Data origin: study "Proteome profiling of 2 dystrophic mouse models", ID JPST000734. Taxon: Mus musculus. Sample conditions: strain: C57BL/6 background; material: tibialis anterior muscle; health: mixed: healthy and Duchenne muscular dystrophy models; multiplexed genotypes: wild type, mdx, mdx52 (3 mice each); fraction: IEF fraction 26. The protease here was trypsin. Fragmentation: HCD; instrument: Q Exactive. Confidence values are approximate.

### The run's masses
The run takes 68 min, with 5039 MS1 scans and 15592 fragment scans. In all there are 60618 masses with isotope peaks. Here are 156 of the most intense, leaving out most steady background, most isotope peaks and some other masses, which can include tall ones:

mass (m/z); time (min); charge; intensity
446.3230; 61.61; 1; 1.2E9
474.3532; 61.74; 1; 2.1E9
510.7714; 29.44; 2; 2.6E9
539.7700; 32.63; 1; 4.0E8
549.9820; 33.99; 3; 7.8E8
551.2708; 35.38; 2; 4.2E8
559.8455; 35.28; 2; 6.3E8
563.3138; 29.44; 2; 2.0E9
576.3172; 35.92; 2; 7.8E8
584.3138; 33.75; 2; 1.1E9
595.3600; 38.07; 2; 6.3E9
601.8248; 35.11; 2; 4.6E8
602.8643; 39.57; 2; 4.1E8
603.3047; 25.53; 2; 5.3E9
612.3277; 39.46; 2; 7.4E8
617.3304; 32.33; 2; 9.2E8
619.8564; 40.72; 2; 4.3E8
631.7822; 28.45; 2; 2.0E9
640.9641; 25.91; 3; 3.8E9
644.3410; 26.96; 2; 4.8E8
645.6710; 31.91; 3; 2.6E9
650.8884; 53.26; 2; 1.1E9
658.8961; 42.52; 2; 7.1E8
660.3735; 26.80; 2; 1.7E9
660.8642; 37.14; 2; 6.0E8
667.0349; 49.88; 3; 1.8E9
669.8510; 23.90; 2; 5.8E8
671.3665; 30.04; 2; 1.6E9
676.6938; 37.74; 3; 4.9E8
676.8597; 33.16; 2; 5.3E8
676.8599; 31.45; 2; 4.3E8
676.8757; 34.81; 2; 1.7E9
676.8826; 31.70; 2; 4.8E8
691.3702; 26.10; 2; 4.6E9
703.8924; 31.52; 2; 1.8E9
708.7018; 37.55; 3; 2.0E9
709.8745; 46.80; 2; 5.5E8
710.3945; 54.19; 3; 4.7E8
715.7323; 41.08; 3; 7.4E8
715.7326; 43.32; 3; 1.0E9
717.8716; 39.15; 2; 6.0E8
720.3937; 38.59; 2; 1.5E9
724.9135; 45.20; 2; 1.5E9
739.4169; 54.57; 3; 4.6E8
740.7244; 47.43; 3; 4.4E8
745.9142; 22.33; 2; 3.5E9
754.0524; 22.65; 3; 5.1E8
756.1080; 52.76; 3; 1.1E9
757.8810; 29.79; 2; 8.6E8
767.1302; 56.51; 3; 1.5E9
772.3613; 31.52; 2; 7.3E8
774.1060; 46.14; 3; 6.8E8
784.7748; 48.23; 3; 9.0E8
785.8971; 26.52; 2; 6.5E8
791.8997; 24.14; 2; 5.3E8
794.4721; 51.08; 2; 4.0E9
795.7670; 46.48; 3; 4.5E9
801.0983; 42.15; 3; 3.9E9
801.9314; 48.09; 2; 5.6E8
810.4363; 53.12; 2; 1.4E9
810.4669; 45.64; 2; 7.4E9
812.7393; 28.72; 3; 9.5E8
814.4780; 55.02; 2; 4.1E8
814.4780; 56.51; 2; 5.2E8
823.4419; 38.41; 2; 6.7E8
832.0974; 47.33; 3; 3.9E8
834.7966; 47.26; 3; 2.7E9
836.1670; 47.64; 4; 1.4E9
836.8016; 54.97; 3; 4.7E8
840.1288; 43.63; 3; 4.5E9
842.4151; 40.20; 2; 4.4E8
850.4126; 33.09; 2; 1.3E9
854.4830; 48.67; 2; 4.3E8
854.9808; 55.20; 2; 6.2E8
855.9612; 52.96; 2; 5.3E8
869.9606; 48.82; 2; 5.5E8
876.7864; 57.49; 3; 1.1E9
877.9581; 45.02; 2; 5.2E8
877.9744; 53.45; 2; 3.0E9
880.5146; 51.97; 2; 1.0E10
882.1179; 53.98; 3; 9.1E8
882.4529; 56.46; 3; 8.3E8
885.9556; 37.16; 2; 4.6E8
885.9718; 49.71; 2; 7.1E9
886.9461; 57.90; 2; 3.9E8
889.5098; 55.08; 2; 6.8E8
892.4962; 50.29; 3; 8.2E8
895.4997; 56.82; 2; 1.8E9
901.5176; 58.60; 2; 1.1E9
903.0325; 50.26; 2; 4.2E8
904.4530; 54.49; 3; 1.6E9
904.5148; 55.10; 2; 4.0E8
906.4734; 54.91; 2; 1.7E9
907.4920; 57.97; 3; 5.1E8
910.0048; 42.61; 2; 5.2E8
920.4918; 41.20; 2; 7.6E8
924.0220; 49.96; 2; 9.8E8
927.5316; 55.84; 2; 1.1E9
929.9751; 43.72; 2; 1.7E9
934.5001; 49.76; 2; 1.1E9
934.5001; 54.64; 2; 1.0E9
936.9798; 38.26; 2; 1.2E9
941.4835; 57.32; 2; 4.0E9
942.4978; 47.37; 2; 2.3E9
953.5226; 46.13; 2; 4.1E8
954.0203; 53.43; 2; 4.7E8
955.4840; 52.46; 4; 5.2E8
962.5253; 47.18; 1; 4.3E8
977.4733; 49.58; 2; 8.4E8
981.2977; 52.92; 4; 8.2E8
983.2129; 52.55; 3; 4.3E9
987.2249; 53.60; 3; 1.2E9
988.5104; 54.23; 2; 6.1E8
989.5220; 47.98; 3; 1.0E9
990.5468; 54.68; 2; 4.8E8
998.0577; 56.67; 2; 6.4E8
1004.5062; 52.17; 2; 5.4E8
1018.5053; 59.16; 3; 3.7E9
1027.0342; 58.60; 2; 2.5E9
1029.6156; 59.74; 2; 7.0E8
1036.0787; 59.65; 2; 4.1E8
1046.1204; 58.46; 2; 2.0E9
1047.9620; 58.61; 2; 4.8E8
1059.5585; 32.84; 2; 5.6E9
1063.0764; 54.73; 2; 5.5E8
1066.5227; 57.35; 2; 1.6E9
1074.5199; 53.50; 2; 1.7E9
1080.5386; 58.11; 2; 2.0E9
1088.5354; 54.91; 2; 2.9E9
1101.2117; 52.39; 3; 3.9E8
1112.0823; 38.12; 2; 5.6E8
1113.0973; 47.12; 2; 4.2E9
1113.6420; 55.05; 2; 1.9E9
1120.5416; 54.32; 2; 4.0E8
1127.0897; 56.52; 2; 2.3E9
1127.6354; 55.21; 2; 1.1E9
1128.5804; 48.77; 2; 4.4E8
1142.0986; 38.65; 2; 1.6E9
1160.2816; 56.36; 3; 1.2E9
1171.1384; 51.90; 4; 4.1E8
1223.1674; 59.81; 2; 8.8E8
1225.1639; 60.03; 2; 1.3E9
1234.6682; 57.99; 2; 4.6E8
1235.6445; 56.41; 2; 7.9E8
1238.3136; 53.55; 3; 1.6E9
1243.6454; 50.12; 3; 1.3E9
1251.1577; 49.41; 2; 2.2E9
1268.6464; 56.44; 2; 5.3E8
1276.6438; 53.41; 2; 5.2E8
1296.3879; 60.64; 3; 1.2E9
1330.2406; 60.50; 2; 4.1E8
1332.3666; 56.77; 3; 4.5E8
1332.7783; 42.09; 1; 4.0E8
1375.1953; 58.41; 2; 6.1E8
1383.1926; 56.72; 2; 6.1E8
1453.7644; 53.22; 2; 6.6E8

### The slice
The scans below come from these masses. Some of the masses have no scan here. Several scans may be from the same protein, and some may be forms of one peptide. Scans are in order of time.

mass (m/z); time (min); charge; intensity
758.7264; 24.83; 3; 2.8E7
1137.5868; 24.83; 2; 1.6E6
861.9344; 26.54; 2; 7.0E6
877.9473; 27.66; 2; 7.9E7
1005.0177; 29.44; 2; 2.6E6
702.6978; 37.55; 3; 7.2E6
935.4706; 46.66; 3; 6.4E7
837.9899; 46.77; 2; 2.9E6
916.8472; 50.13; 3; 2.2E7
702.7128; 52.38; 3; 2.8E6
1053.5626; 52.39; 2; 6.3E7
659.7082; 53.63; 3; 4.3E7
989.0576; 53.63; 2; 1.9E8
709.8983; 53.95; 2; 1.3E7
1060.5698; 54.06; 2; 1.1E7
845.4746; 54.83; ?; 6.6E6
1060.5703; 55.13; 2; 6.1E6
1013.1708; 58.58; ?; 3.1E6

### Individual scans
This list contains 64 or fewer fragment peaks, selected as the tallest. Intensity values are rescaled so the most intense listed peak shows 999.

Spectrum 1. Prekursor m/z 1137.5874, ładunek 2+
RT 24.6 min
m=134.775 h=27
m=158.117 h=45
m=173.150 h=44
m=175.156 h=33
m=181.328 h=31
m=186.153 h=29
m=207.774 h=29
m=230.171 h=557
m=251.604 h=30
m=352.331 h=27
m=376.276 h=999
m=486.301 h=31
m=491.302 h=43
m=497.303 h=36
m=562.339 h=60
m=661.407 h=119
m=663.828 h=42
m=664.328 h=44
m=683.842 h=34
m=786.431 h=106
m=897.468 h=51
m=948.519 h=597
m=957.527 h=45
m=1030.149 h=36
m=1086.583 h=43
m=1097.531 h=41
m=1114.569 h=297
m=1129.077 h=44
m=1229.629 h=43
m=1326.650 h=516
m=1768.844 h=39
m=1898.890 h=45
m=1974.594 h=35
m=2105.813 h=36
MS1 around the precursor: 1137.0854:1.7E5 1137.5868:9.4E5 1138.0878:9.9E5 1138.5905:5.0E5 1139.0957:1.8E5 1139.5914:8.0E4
Call: [TMT6plex]-QREE[Methyl]QAEPDGTEVADK[TMT6plex]
ID confidence: 20%
Close rivals: [TMT6plex]-QRE[Methyl]EQAEPDGTEVADK[TMT6plex] (20%)
Fragment matches, taking the likeliest candidate:
m/z 230.171: intact tag
m/z 376.276: y1
m/z 491.302: y2
m/z 497.303: b2-NH3
m/z 562.339: y3
m/z 661.407: y4
m/z 663.828: b9 2+
m/z 664.328: b9 2+ 13C
m/z 786.431: b4
m/z 897.468: b5-NH3
m/z 948.519: y7
m/z 1114.569: b7
m/z 1129.077: precursor-NH3 2+
m/z 1326.650: b9
m/z 1898.890: b15

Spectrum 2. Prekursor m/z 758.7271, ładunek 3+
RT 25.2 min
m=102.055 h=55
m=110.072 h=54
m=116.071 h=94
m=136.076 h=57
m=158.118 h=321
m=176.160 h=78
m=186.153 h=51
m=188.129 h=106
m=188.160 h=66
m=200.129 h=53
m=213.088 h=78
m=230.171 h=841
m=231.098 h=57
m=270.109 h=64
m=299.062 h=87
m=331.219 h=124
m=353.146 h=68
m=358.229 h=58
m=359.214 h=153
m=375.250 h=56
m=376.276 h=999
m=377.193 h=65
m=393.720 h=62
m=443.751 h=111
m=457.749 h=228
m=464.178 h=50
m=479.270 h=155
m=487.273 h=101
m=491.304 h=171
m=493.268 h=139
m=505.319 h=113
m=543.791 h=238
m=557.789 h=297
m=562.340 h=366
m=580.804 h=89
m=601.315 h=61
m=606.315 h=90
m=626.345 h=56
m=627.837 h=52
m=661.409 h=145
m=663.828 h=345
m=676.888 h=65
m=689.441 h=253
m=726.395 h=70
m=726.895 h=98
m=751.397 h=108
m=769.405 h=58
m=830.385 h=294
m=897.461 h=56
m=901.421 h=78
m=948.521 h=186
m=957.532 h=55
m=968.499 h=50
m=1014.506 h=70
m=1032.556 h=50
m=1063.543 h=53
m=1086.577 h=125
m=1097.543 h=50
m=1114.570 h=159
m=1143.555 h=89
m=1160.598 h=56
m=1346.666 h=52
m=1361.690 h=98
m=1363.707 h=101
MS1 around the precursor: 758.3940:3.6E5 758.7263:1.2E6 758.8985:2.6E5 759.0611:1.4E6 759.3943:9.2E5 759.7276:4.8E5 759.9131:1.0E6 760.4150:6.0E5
Call: [TMT6plex]-QREE[Methyl]QAEPDGTEVADK[TMT6plex]
ID confidence: 80%
Close rivals: [TMT6plex]-QRE[Methyl]EQAEPDGTEVADK[TMT6plex] (10%)
Fragment matches, taking the likeliest candidate:
m/z 102.055: immonium E
m/z 213.088: PD internal
m/z 230.171: intact tag
m/z 231.098: TE internal
m/z 270.109: PDG internal
m/z 358.229: b1
m/z 376.276: y1
m/z 393.720: b4 2+
m/z 457.749: b5 2+
m/z 491.304: y2
m/z 493.268: b6 2+
m/z 557.789: b7 2+
m/z 562.340: y3
m/z 580.804: y9 2+
m/z 606.315: b8 2+
m/z 626.345: b3-NH3
m/z 661.409: y4
m/z 663.828: b9 2+
m/z 769.405: b4-NH3
m/z 897.461: b5-NH3
m/z 948.521: y7
m/z 968.499: b6-NH3
m/z 1063.543: y8
m/z 1086.577: a7
m/z 1097.543: b7-NH3
m/z 1114.570: b7
m/z 1160.598: y9

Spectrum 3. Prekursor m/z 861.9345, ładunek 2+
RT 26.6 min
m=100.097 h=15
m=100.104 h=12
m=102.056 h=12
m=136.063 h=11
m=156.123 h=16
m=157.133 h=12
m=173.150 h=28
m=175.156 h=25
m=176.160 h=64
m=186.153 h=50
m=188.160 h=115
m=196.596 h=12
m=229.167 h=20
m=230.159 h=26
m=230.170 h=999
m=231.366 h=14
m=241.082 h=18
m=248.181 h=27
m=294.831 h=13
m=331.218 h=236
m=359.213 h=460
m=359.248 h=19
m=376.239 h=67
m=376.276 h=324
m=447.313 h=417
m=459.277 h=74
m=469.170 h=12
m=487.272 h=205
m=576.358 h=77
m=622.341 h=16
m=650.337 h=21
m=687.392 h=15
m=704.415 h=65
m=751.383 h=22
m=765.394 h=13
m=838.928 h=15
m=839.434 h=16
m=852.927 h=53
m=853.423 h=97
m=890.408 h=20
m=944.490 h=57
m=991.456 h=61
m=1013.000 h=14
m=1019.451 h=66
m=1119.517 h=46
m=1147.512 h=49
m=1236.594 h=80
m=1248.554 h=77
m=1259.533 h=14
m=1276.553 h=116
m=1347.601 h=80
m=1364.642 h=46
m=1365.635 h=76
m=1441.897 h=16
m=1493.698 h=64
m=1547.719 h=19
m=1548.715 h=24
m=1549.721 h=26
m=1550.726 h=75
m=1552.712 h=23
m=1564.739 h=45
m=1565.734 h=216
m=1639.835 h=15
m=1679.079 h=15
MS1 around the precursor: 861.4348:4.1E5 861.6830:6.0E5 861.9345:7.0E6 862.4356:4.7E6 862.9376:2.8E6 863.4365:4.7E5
Call: [TMT6plex]-EQYEE[Dehydrated]EQEAK[TMT6plex]
ID confidence: 55%
Close rivals: [TMT6plex]-EQYE[Dehydrated]EEQEAK[TMT6plex] (20%); [TMT6plex]-EQYEEE[Dehydrated]QEAK[TMT6plex] (15%)
Fragment matches, taking the likeliest candidate:
m/z 102.056: immonium E
m/z 230.170: intact tag
m/z 241.082: EE[Dehydrated] internal
m/z 331.218: a1
m/z 359.213: b1
m/z 359.248: y1-NH3
m/z 376.276: y1
m/z 447.313: y2
m/z 459.277: a2
m/z 487.272: b2
m/z 576.358: y3
m/z 622.341: a3
m/z 650.337: b3
m/z 687.392: y4-NH3
m/z 704.415: y4
m/z 852.927: precursor-H2O 2+
m/z 853.423: precursor-NH3 2+
m/z 890.408: b5
m/z 944.490: y6
m/z 991.456: a6
m/z 1019.451: b6
m/z 1119.517: a7
m/z 1147.512: b7
m/z 1236.594: y8
m/z 1248.554: a8
m/z 1259.533: b8-NH3
m/z 1276.553: b8
m/z 1347.601: b9

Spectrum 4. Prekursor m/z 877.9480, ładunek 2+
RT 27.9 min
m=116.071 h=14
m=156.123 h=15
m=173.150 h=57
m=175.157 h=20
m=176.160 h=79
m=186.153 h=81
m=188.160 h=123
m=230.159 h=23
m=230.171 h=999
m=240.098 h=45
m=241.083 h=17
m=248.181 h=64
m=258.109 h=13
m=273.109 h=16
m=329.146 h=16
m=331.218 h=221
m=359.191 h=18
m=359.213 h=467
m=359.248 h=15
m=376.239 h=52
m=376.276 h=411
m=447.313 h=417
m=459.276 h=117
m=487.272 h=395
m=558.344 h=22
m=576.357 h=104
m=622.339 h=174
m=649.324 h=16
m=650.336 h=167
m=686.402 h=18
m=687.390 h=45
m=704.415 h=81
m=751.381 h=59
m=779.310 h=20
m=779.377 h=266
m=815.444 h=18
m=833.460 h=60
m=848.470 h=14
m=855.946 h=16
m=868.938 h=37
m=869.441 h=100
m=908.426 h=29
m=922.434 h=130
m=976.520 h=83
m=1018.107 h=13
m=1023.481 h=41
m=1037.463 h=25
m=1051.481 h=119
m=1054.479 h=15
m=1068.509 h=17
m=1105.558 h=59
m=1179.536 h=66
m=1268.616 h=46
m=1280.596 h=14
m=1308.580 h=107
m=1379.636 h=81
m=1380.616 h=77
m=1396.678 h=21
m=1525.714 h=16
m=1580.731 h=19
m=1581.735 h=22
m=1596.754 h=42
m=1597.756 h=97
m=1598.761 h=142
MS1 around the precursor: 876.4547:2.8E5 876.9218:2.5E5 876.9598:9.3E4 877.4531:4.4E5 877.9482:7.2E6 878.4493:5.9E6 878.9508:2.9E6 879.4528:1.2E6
Call: [TMT6plex]-EQYEE[Methyl]EQEAK[TMT6plex]
ID confidence: 90%
Close rivals: -
Fragment matches:
m/z 230.171: intact tag
m/z 240.098: EQ-H2O internal
m/z 258.109: EQ internal
m/z 273.109: EE[Methyl] internal
m/z 329.146: QEA internal
m/z 331.218: a1
m/z 359.213: b1
m/z 359.248: y1-NH3
m/z 376.276: y1
m/z 447.313: y2
m/z 459.276: a2
m/z 487.272: b2
m/z 558.344: y3-H2O
m/z 576.357: y3
m/z 622.339: a3
m/z 650.336: b3
m/z 686.402: y4-H2O
m/z 687.390: y4-NH3
m/z 704.415: y4
m/z 751.381: a4
m/z 779.377: b4
m/z 815.444: y5-H2O
m/z 833.460: y5
m/z 868.938: precursor-H2O 2+
m/z 869.441: precursor-NH3 2+
m/z 922.434: b5
m/z 976.520: y6
m/z 1023.481: a6
m/z 1051.481: b6
m/z 1105.558: y7
m/z 1179.536: b7
m/z 1268.616: y8
m/z 1308.580: b8
m/z 1396.678: y9

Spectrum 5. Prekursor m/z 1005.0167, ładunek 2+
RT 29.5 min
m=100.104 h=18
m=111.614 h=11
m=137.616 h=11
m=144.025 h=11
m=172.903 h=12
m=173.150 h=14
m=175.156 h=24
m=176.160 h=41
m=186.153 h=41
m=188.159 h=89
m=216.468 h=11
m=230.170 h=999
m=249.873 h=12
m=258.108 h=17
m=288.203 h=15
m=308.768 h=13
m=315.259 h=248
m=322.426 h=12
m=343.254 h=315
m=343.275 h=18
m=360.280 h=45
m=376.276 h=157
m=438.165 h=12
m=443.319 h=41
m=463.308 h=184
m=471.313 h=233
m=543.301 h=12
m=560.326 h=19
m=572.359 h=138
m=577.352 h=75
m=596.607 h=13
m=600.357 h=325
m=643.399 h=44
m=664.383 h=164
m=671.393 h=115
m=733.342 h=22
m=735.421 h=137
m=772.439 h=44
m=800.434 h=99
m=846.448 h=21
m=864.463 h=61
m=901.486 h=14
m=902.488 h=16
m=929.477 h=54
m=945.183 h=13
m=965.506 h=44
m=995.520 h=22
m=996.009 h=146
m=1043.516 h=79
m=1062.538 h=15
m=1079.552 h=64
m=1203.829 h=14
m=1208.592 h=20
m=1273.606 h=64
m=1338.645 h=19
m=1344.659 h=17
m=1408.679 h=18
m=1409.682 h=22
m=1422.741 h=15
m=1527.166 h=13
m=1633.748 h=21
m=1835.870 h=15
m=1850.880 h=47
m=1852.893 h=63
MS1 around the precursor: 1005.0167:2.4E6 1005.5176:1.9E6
Call: [TMT6plex]-LQEAEENTEASNSK[TMT6plex] picked at isotope +1
ID confidence: 99%
Close rivals: -
Fragment matches:
m/z 230.170: intact tag
m/z 258.108: QE internal
m/z 315.259: a1
m/z 343.254: b1
m/z 376.276: y1
m/z 443.319: a2
m/z 463.308: y2
m/z 471.313: b2
m/z 560.326: y3-NH3
m/z 572.359: a3
m/z 577.352: y3
m/z 600.357: b3
m/z 643.399: a4
m/z 664.383: y4
m/z 671.393: b4
m/z 735.421: y5
m/z 772.439: a5
m/z 800.434: b5
m/z 846.448: y6-H2O
m/z 864.463: y6
m/z 901.486: a6
m/z 902.488: a6 13C
m/z 929.477: b6
m/z 965.506: y7
m/z 995.520: precursor-H2O 2+
m/z 996.009: precursor-NH3 2+
m/z 1043.516: b7
m/z 1079.552: y8
m/z 1208.592: y9
m/z 1273.606: b9
m/z 1344.659: b10
m/z 1408.679: y11
m/z 1409.682: y11 13C

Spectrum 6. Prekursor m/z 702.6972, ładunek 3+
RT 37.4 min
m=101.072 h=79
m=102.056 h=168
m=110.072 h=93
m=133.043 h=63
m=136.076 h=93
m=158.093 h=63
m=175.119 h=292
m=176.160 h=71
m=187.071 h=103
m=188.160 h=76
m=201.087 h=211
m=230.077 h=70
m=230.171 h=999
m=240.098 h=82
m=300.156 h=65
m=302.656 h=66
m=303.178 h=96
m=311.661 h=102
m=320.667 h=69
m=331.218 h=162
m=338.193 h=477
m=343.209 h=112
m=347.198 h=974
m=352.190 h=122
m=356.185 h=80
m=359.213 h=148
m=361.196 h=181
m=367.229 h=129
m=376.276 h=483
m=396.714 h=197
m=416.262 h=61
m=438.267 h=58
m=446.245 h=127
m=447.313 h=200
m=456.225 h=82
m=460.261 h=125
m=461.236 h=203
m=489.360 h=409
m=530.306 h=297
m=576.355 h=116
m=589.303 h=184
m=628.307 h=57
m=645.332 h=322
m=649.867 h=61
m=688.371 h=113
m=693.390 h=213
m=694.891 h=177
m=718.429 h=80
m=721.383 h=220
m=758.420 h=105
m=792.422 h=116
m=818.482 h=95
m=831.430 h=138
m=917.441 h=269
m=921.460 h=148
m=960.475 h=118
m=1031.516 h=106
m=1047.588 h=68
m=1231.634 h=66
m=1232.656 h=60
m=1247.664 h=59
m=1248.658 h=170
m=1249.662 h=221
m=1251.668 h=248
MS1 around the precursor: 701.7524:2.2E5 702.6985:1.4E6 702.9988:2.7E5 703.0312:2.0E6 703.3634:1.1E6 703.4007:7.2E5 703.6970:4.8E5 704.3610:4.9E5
Call: [TMT6plex]-HAD[Dehydrated]SVAELGEQIDNLQR
ID confidence: 65%
Close rivals: [TMT6plex]-HADS[Dehydrated]VAELGEQIDNLQR (25%)
Fragment matches, taking the likeliest candidate:
m/z 101.072: immonium Q
m/z 102.056: immonium E
m/z 110.072: immonium H
m/z 158.093: y1-NH3
m/z 175.119: y1
m/z 230.171: intact tag
m/z 300.156: VAE internal
m/z 302.656: b4-H2O 2+
m/z 303.178: y2
m/z 311.661: b4 2+
m/z 352.190: b5-H2O 2+
m/z 361.196: b5 2+
m/z 367.229: b1
m/z 396.714: b6 2+
m/z 416.262: y3
m/z 438.267: b2
m/z 461.236: b7 2+
m/z 530.306: y4
m/z 628.307: y5-NH3
m/z 645.332: y5
m/z 693.390: a5
m/z 721.383: b5
m/z 758.420: y6
m/z 792.422: b6
m/z 921.460: b7

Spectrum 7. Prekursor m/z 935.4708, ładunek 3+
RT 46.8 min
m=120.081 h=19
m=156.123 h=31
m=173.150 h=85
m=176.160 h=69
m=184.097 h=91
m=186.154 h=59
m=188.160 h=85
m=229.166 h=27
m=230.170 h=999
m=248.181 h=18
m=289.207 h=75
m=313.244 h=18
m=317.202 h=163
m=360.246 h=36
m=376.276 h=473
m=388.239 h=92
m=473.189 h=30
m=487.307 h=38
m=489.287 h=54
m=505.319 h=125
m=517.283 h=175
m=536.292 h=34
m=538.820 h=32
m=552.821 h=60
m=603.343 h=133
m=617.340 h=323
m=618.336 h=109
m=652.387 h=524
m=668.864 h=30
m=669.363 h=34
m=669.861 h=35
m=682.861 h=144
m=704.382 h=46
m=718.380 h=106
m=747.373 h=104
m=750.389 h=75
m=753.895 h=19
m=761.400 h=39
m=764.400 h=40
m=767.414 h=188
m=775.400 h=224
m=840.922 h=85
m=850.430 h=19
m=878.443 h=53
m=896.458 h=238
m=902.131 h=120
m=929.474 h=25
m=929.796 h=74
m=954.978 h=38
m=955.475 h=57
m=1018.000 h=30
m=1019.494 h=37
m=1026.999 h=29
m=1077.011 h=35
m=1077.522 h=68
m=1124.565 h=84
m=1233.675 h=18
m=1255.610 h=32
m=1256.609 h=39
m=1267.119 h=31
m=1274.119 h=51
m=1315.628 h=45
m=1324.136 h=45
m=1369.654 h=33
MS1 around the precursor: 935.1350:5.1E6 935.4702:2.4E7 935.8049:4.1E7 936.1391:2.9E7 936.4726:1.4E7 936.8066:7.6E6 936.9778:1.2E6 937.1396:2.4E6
Call: [TMT6plex]-SAETEK[TMT6plex]EMANMK[Succinyl]EDFEK[TMT6plex]
ID confidence: 90%
Close rivals: -
Fragment matches:
m/z 120.081: immonium F
m/z 230.170: intact tag
m/z 289.207: a1
m/z 317.202: b1
m/z 360.246: a2
m/z 376.276: y1
m/z 388.239: b2
m/z 473.189: K[Succinyl]ED internal
m/z 487.307: y2-H2O
m/z 489.287: a3
m/z 505.319: y2
m/z 517.283: b3
m/z 552.821: b6 2+
m/z 617.340: b7 2+
m/z 618.336: b4
m/z 652.387: y3
m/z 682.861: b8 2+
m/z 718.380: b9 2+
m/z 747.373: b5
m/z 750.389: y4-NH3
m/z 767.414: y4
m/z 775.400: b10 2+
m/z 840.922: b11 2+
m/z 878.443: y5-H2O
m/z 896.458: y5
m/z 929.474: precursor-H2O 3+
m/z 929.796: precursor-NH3 3+
m/z 954.978: b12 2+
m/z 955.475: b12 2+ 13C
m/z 1019.494: b13 2+
m/z 1077.011: b14 2+
m/z 1077.522: b14 2+ 13C
m/z 1124.565: y6
m/z 1233.675: b7
m/z 1255.610: y7
m/z 1256.609: y7 13C
m/z 1369.654: y8

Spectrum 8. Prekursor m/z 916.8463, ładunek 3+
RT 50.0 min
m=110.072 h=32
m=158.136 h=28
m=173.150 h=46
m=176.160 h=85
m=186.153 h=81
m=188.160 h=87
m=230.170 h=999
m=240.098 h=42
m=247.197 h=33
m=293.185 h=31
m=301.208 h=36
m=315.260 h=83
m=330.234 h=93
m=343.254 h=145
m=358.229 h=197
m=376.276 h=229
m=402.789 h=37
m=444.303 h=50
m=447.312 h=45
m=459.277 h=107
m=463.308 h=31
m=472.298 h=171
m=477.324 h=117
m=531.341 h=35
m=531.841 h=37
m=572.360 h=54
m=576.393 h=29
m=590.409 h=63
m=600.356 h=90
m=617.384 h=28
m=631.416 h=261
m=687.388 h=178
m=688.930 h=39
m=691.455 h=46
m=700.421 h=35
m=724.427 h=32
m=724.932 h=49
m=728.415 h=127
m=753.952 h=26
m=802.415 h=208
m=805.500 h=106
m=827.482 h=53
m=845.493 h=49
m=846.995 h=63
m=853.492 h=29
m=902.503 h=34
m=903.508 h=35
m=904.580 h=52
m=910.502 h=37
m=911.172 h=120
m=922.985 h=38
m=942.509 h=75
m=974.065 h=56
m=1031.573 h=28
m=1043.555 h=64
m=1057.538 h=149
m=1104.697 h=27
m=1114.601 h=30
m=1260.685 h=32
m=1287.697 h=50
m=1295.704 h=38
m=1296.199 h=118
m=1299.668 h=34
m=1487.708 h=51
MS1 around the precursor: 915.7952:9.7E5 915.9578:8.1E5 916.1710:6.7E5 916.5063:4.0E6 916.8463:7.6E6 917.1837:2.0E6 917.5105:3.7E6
Call: [TMT6plex]-QTLDDLQAEEDK[TMT6plex]VNTLTK[TMT6plex]
ID confidence: 99%
Close rivals: -
Fragment matches:
m/z 230.170: intact tag
m/z 330.234: a1
m/z 358.229: b1
m/z 376.276: y1
m/z 459.277: b2
m/z 477.324: y2
m/z 572.360: b3
m/z 590.409: y3
m/z 631.416: y7 2+
m/z 687.388: b4
m/z 688.930: y8 2+
m/z 691.455: y4
m/z 802.415: b5
m/z 805.500: y5
m/z 853.492: y11 2+
m/z 911.172: precursor-NH3 3+
m/z 922.985: b12 2+
m/z 974.065: y13 2+
m/z 1031.573: y14 2+
m/z 1043.555: b7
m/z 1114.601: b8
m/z 1487.708: b11

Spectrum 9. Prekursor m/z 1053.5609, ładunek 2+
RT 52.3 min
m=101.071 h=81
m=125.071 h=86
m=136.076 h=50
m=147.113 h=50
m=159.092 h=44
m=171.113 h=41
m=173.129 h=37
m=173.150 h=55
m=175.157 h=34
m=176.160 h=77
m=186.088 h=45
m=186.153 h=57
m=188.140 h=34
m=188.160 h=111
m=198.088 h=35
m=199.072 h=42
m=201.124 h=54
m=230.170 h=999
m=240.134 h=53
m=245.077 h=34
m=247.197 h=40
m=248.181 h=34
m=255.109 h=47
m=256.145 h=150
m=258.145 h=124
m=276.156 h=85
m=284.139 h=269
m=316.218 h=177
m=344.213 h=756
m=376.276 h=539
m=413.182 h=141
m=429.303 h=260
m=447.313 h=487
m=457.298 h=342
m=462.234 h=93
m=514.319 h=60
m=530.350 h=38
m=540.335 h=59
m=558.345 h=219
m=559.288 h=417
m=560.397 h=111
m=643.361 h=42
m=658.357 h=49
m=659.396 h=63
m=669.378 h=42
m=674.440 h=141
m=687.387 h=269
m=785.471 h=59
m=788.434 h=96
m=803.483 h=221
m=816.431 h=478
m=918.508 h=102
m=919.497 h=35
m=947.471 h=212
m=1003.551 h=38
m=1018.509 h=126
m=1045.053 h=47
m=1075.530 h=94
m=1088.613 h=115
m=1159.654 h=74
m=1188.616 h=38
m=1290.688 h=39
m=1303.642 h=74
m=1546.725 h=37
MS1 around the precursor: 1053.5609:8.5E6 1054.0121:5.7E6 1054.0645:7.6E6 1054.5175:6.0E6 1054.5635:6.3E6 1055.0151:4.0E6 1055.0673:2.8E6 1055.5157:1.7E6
Call: [TMT6plex]-NLTEEMAGLDENIAK[TMT6plex]
ID confidence: 99%
Close rivals: -
Fragment matches:
m/z 171.113: GL internal
m/z 230.170: intact tag
m/z 245.077: DE internal
m/z 316.218: a1
m/z 344.213: b1
m/z 376.276: y1
m/z 429.303: a2
m/z 447.313: y2
m/z 457.298: b2
m/z 530.350: a3
m/z 540.335: b3-H2O
m/z 558.345: b3
m/z 560.397: y3
m/z 659.396: a4
m/z 669.378: b4-H2O
m/z 674.440: y4
m/z 687.387: b4
m/z 785.471: y5-H2O
m/z 788.434: a5
m/z 803.483: y5
m/z 816.431: b5
m/z 918.508: y6
m/z 947.471: b6
m/z 1018.509: b7
m/z 1045.053: precursor-NH3 2+
m/z 1075.530: b8
m/z 1088.613: y8
m/z 1159.654: y9
m/z 1188.616: b9
m/z 1290.688: y10
m/z 1303.642: b10
m/z 1546.725: b12

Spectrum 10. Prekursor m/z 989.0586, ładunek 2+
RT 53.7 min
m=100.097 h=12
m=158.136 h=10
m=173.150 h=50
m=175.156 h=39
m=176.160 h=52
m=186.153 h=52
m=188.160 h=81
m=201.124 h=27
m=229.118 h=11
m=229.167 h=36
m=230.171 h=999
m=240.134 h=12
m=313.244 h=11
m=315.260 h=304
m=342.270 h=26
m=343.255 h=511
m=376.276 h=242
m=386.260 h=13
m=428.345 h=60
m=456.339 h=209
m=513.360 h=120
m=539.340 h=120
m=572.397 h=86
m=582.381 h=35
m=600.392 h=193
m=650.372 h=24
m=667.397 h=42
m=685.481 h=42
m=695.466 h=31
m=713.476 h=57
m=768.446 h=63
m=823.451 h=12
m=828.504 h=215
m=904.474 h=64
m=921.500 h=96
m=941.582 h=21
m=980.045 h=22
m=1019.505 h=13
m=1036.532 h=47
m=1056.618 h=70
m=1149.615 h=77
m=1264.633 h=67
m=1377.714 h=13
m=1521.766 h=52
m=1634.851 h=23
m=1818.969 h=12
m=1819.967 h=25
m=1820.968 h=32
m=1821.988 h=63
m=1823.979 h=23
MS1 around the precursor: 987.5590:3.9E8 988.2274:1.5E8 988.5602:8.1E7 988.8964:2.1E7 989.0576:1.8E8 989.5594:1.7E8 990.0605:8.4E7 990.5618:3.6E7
Call: [TMT6plex]-LLGSIDIDH[Oxidation]TQYK[TMT6plex]
ID confidence: 90%
Close rivals: -
Fragment matches:
m/z 201.124: SI internal
m/z 229.118: ID internal
m/z 230.171: intact tag
m/z 315.260: a1
m/z 343.255: b1
m/z 376.276: y1
m/z 428.345: a2
m/z 456.339: b2
m/z 513.360: b3
m/z 539.340: y2
m/z 572.397: a4
m/z 582.381: b4-H2O
m/z 600.392: b4
m/z 650.372: y3-NH3
m/z 667.397: y3
m/z 685.481: a5
m/z 695.466: b5-H2O
m/z 713.476: b5
m/z 768.446: y4
m/z 828.504: b6
m/z 904.474: y5-NH3
m/z 921.500: y5
m/z 941.582: b7
m/z 980.045: precursor-H2O 2+
m/z 1019.505: y6-NH3
m/z 1036.532: y6
m/z 1056.618: b8
m/z 1149.615: y7
m/z 1264.633: y8
m/z 1377.714: y9
m/z 1521.766: y11
m/z 1634.851: y12

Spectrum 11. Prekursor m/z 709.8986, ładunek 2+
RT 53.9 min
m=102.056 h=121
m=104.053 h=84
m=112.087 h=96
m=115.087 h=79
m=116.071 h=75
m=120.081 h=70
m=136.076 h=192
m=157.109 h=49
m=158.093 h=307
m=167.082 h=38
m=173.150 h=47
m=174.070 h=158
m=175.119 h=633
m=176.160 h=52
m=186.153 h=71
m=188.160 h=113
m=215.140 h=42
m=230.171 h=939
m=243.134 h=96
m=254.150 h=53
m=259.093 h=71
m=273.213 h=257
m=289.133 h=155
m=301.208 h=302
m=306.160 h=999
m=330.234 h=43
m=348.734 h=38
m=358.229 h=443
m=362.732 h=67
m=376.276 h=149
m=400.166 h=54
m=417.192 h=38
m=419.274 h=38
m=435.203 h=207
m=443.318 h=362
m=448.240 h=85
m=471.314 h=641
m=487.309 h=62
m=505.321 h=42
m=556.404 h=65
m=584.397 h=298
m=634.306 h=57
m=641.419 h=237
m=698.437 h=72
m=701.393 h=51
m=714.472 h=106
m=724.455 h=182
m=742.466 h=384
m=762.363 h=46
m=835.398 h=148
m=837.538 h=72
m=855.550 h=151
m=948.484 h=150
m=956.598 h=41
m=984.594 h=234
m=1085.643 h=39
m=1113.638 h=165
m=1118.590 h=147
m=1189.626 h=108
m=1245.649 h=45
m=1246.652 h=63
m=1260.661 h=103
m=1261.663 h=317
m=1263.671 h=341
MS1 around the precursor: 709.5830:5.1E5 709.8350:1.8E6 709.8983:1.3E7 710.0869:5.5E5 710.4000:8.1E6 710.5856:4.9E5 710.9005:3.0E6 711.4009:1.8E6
Call: [TMT6plex]-AGLLGTLEEMR
ID confidence: 99%
Close rivals: -
Fragment matches:
m/z 102.056: immonium E
m/z 104.053: immonium M
m/z 112.087: immonium R-NH3
m/z 157.109: y1-H2O
m/z 158.093: y1-NH3
m/z 175.119: y1
m/z 215.140: TL internal
m/z 230.171: intact tag
m/z 243.134: LE internal
m/z 259.093: EE internal
m/z 273.213: a1
m/z 289.133: y2-NH3
m/z 301.208: b1
m/z 306.160: y2
m/z 330.234: a2
m/z 358.229: b2
m/z 417.192: y3-H2O
m/z 435.203: y3
m/z 443.318: a3
m/z 471.314: b3
m/z 556.404: a4
m/z 584.397: b4
m/z 641.419: b5
m/z 714.472: a6
m/z 724.455: b6-H2O
m/z 742.466: b6
m/z 835.398: y7
m/z 837.538: b7-H2O
m/z 855.550: b7
m/z 948.484: y8
m/z 956.598: a8
m/z 984.594: b8
m/z 1085.643: a9
m/z 1113.638: b9
m/z 1118.590: y10

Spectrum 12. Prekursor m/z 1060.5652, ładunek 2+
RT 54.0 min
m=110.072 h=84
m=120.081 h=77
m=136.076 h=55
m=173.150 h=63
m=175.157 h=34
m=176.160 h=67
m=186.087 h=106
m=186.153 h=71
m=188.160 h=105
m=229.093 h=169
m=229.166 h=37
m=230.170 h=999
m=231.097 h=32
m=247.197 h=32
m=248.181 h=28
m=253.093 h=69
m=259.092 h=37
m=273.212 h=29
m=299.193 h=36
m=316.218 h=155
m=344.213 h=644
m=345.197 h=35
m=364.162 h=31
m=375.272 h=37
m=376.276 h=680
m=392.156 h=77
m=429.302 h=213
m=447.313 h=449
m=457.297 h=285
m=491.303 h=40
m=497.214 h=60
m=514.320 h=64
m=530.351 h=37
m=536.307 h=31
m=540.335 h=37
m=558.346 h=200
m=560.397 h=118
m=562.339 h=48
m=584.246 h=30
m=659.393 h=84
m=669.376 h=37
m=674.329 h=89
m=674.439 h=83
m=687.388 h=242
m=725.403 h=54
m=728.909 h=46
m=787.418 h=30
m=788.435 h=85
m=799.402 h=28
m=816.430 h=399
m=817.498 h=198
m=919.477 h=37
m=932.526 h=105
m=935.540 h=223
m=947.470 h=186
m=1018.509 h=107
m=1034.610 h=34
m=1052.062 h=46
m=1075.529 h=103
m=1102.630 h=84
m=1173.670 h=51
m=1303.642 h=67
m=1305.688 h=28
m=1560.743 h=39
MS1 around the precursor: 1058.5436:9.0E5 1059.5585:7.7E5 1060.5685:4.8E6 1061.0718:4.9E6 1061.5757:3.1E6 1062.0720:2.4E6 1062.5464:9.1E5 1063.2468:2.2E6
Relative to scan 9, the neutral mass is about 14.01 Da heavier. The peaks in common include scan 9's b6, b7, b8, b10, y1, y2, y3 and y4. Moved by the same mass: that scan's b12 to 1560.743, y5 to 817.498, y6 to 932.526, y8 to 1102.630, y9 to 1173.670.
Call: [TMT6plex]-NLTEEMAGLDE[Methyl]NIAK[TMT6plex]
ID confidence: 90%
Close rivals: -
Fragment matches:
m/z 230.170: intact tag
m/z 231.097: TE internal
m/z 259.092: EE internal
m/z 316.218: a1
m/z 344.213: b1
m/z 376.276: y1
m/z 429.302: a2
m/z 447.313: y2
m/z 457.297: b2
m/z 530.351: a3
m/z 540.335: b3-H2O
m/z 558.346: b3
m/z 560.397: y3
m/z 659.393: a4
m/z 669.376: b4-H2O
m/z 674.439: y4
m/z 687.388: b4
m/z 788.435: a5
m/z 799.402: b5-NH3
m/z 816.430: b5
m/z 817.498: y5
m/z 919.477: a6
m/z 932.526: y6
m/z 947.470: b6
m/z 1018.509: b7
m/z 1052.062: precursor-NH3 2+
m/z 1075.529: b8
m/z 1102.630: y8
m/z 1173.670: y9
m/z 1303.642: b10
m/z 1560.743: b12

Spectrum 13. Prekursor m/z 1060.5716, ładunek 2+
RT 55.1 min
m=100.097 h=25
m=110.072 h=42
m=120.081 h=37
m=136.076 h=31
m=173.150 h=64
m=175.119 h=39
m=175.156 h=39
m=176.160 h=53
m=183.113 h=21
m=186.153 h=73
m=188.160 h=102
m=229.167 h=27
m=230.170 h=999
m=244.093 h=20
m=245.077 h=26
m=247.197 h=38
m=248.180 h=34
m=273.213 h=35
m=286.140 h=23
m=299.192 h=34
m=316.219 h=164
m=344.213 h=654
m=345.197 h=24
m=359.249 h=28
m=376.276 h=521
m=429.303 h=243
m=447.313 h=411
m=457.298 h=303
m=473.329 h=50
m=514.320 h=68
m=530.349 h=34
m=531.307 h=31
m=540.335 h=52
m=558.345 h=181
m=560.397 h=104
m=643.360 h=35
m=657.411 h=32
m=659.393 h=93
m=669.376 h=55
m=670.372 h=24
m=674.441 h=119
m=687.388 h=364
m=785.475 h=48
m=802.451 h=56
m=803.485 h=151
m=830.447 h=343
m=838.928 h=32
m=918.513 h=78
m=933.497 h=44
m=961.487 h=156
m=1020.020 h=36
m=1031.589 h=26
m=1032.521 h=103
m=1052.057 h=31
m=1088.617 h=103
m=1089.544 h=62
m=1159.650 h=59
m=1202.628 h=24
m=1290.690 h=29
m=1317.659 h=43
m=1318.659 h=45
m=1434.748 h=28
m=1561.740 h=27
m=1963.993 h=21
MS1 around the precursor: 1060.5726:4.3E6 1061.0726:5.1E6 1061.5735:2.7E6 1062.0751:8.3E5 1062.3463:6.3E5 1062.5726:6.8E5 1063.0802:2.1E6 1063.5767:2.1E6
The same precursor as scan 12. A modification may sit on another residue here, which would move the fragments between the two sites. The peaks in common include scan 12's b1, b2, b3, b4, y1, y2, y3 and y4.
Call: [TMT6plex]-NLTEE[Methyl]MAGLDENIAK[TMT6plex]
ID confidence: 90%
Close rivals: -
Fragment matches:
m/z 230.170: intact tag
m/z 244.093: EN internal
m/z 245.077: DE internal
m/z 286.140: GLD internal
m/z 316.219: a1
m/z 344.213: b1
m/z 359.249: y1-NH3
m/z 376.276: y1
m/z 429.303: a2
m/z 447.313: y2
m/z 457.298: b2
m/z 530.349: a3
m/z 540.335: b3-H2O
m/z 558.345: b3
m/z 560.397: y3
m/z 657.411: y4-NH3
m/z 659.393: a4
m/z 669.376: b4-H2O
m/z 674.441: y4
m/z 687.388: b4
m/z 785.475: y5-H2O
m/z 802.451: a5
m/z 803.485: y5
m/z 830.447: b5
m/z 918.513: y6
m/z 933.497: a6
m/z 961.487: b6
m/z 1031.589: y7
m/z 1032.521: b7
m/z 1052.057: precursor-NH3 2+
m/z 1088.617: y8
m/z 1089.544: b8
m/z 1159.650: y9
m/z 1202.628: b9
m/z 1290.690: y10
m/z 1317.659: b10
m/z 1318.659: b10 13C

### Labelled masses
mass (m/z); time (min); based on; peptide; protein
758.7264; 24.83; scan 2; [TMT6plex]-QREE[Methyl]QAEPDGTEVADK[TMT6plex] (site uncertain); Myh4 (or a close relative)
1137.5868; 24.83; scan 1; [TMT6plex]-QREE[Methyl]QAEPDGTEVADK[TMT6plex] (only a guess); Myh4 (or a close relative), if the peptide is right
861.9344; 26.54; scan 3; [TMT6plex]-EQYEE[Dehydrated]EQEAK[TMT6plex] (site uncertain); Myh4 (or a close relative)
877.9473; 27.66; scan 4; [TMT6plex]-EQYEE[Methyl]EQEAK[TMT6plex]; Myh4 (or a close relative)
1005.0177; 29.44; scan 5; [TMT6plex]-LQEAEENTEASNSK[TMT6plex] picked at isotope +1; a variant or close relative of Myh4
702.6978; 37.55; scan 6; [TMT6plex]-HAD[Dehydrated]SVAELGEQIDNLQR (site uncertain); Myh4 (or a close relative)
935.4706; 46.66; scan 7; [TMT6plex]-SAETEK[TMT6plex]EMANMK[Succinyl]EDFEK[TMT6plex]; Myh4
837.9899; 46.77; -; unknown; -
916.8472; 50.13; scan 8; [TMT6plex]-QTLDDLQAEEDK[TMT6plex]VNTLTK[TMT6plex]; Myh4 (or a close relative)
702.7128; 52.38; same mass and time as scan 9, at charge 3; [TMT6plex]-NLTEEMAGLDENIAK[TMT6plex]; Myh4 (or a close relative)
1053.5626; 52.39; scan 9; [TMT6plex]-NLTEEMAGLDENIAK[TMT6plex]; Myh4 (or a close relative)
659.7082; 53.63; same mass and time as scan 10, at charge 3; [TMT6plex]-LLGSIDIDH[Oxidation]TQYK[TMT6plex]; Myh4 (or a close relative)
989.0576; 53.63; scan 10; [TMT6plex]-LLGSIDIDH[Oxidation]TQYK[TMT6plex]; Myh4 (or a close relative)
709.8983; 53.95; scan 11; [TMT6plex]-AGLLGTLEEMR; Myh4 (or a close relative)
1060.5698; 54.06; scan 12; [TMT6plex]-NLTEEMAGLDE[Methyl]NIAK[TMT6plex]; Myh4 (or a close relative)
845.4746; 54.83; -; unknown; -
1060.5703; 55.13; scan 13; [TMT6plex]-NLTEE[Methyl]MAGLDENIAK[TMT6plex]; Myh4 (or a close relative)
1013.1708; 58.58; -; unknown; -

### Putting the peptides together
- Scans 2, 3, 4, 5, 6, 7, 8, 9, 10, 11, 12 and 13: 9 peptides of Myosin-4 (Myh4, Q5SX39) or of its close relatives. Scan 1 may belong here too.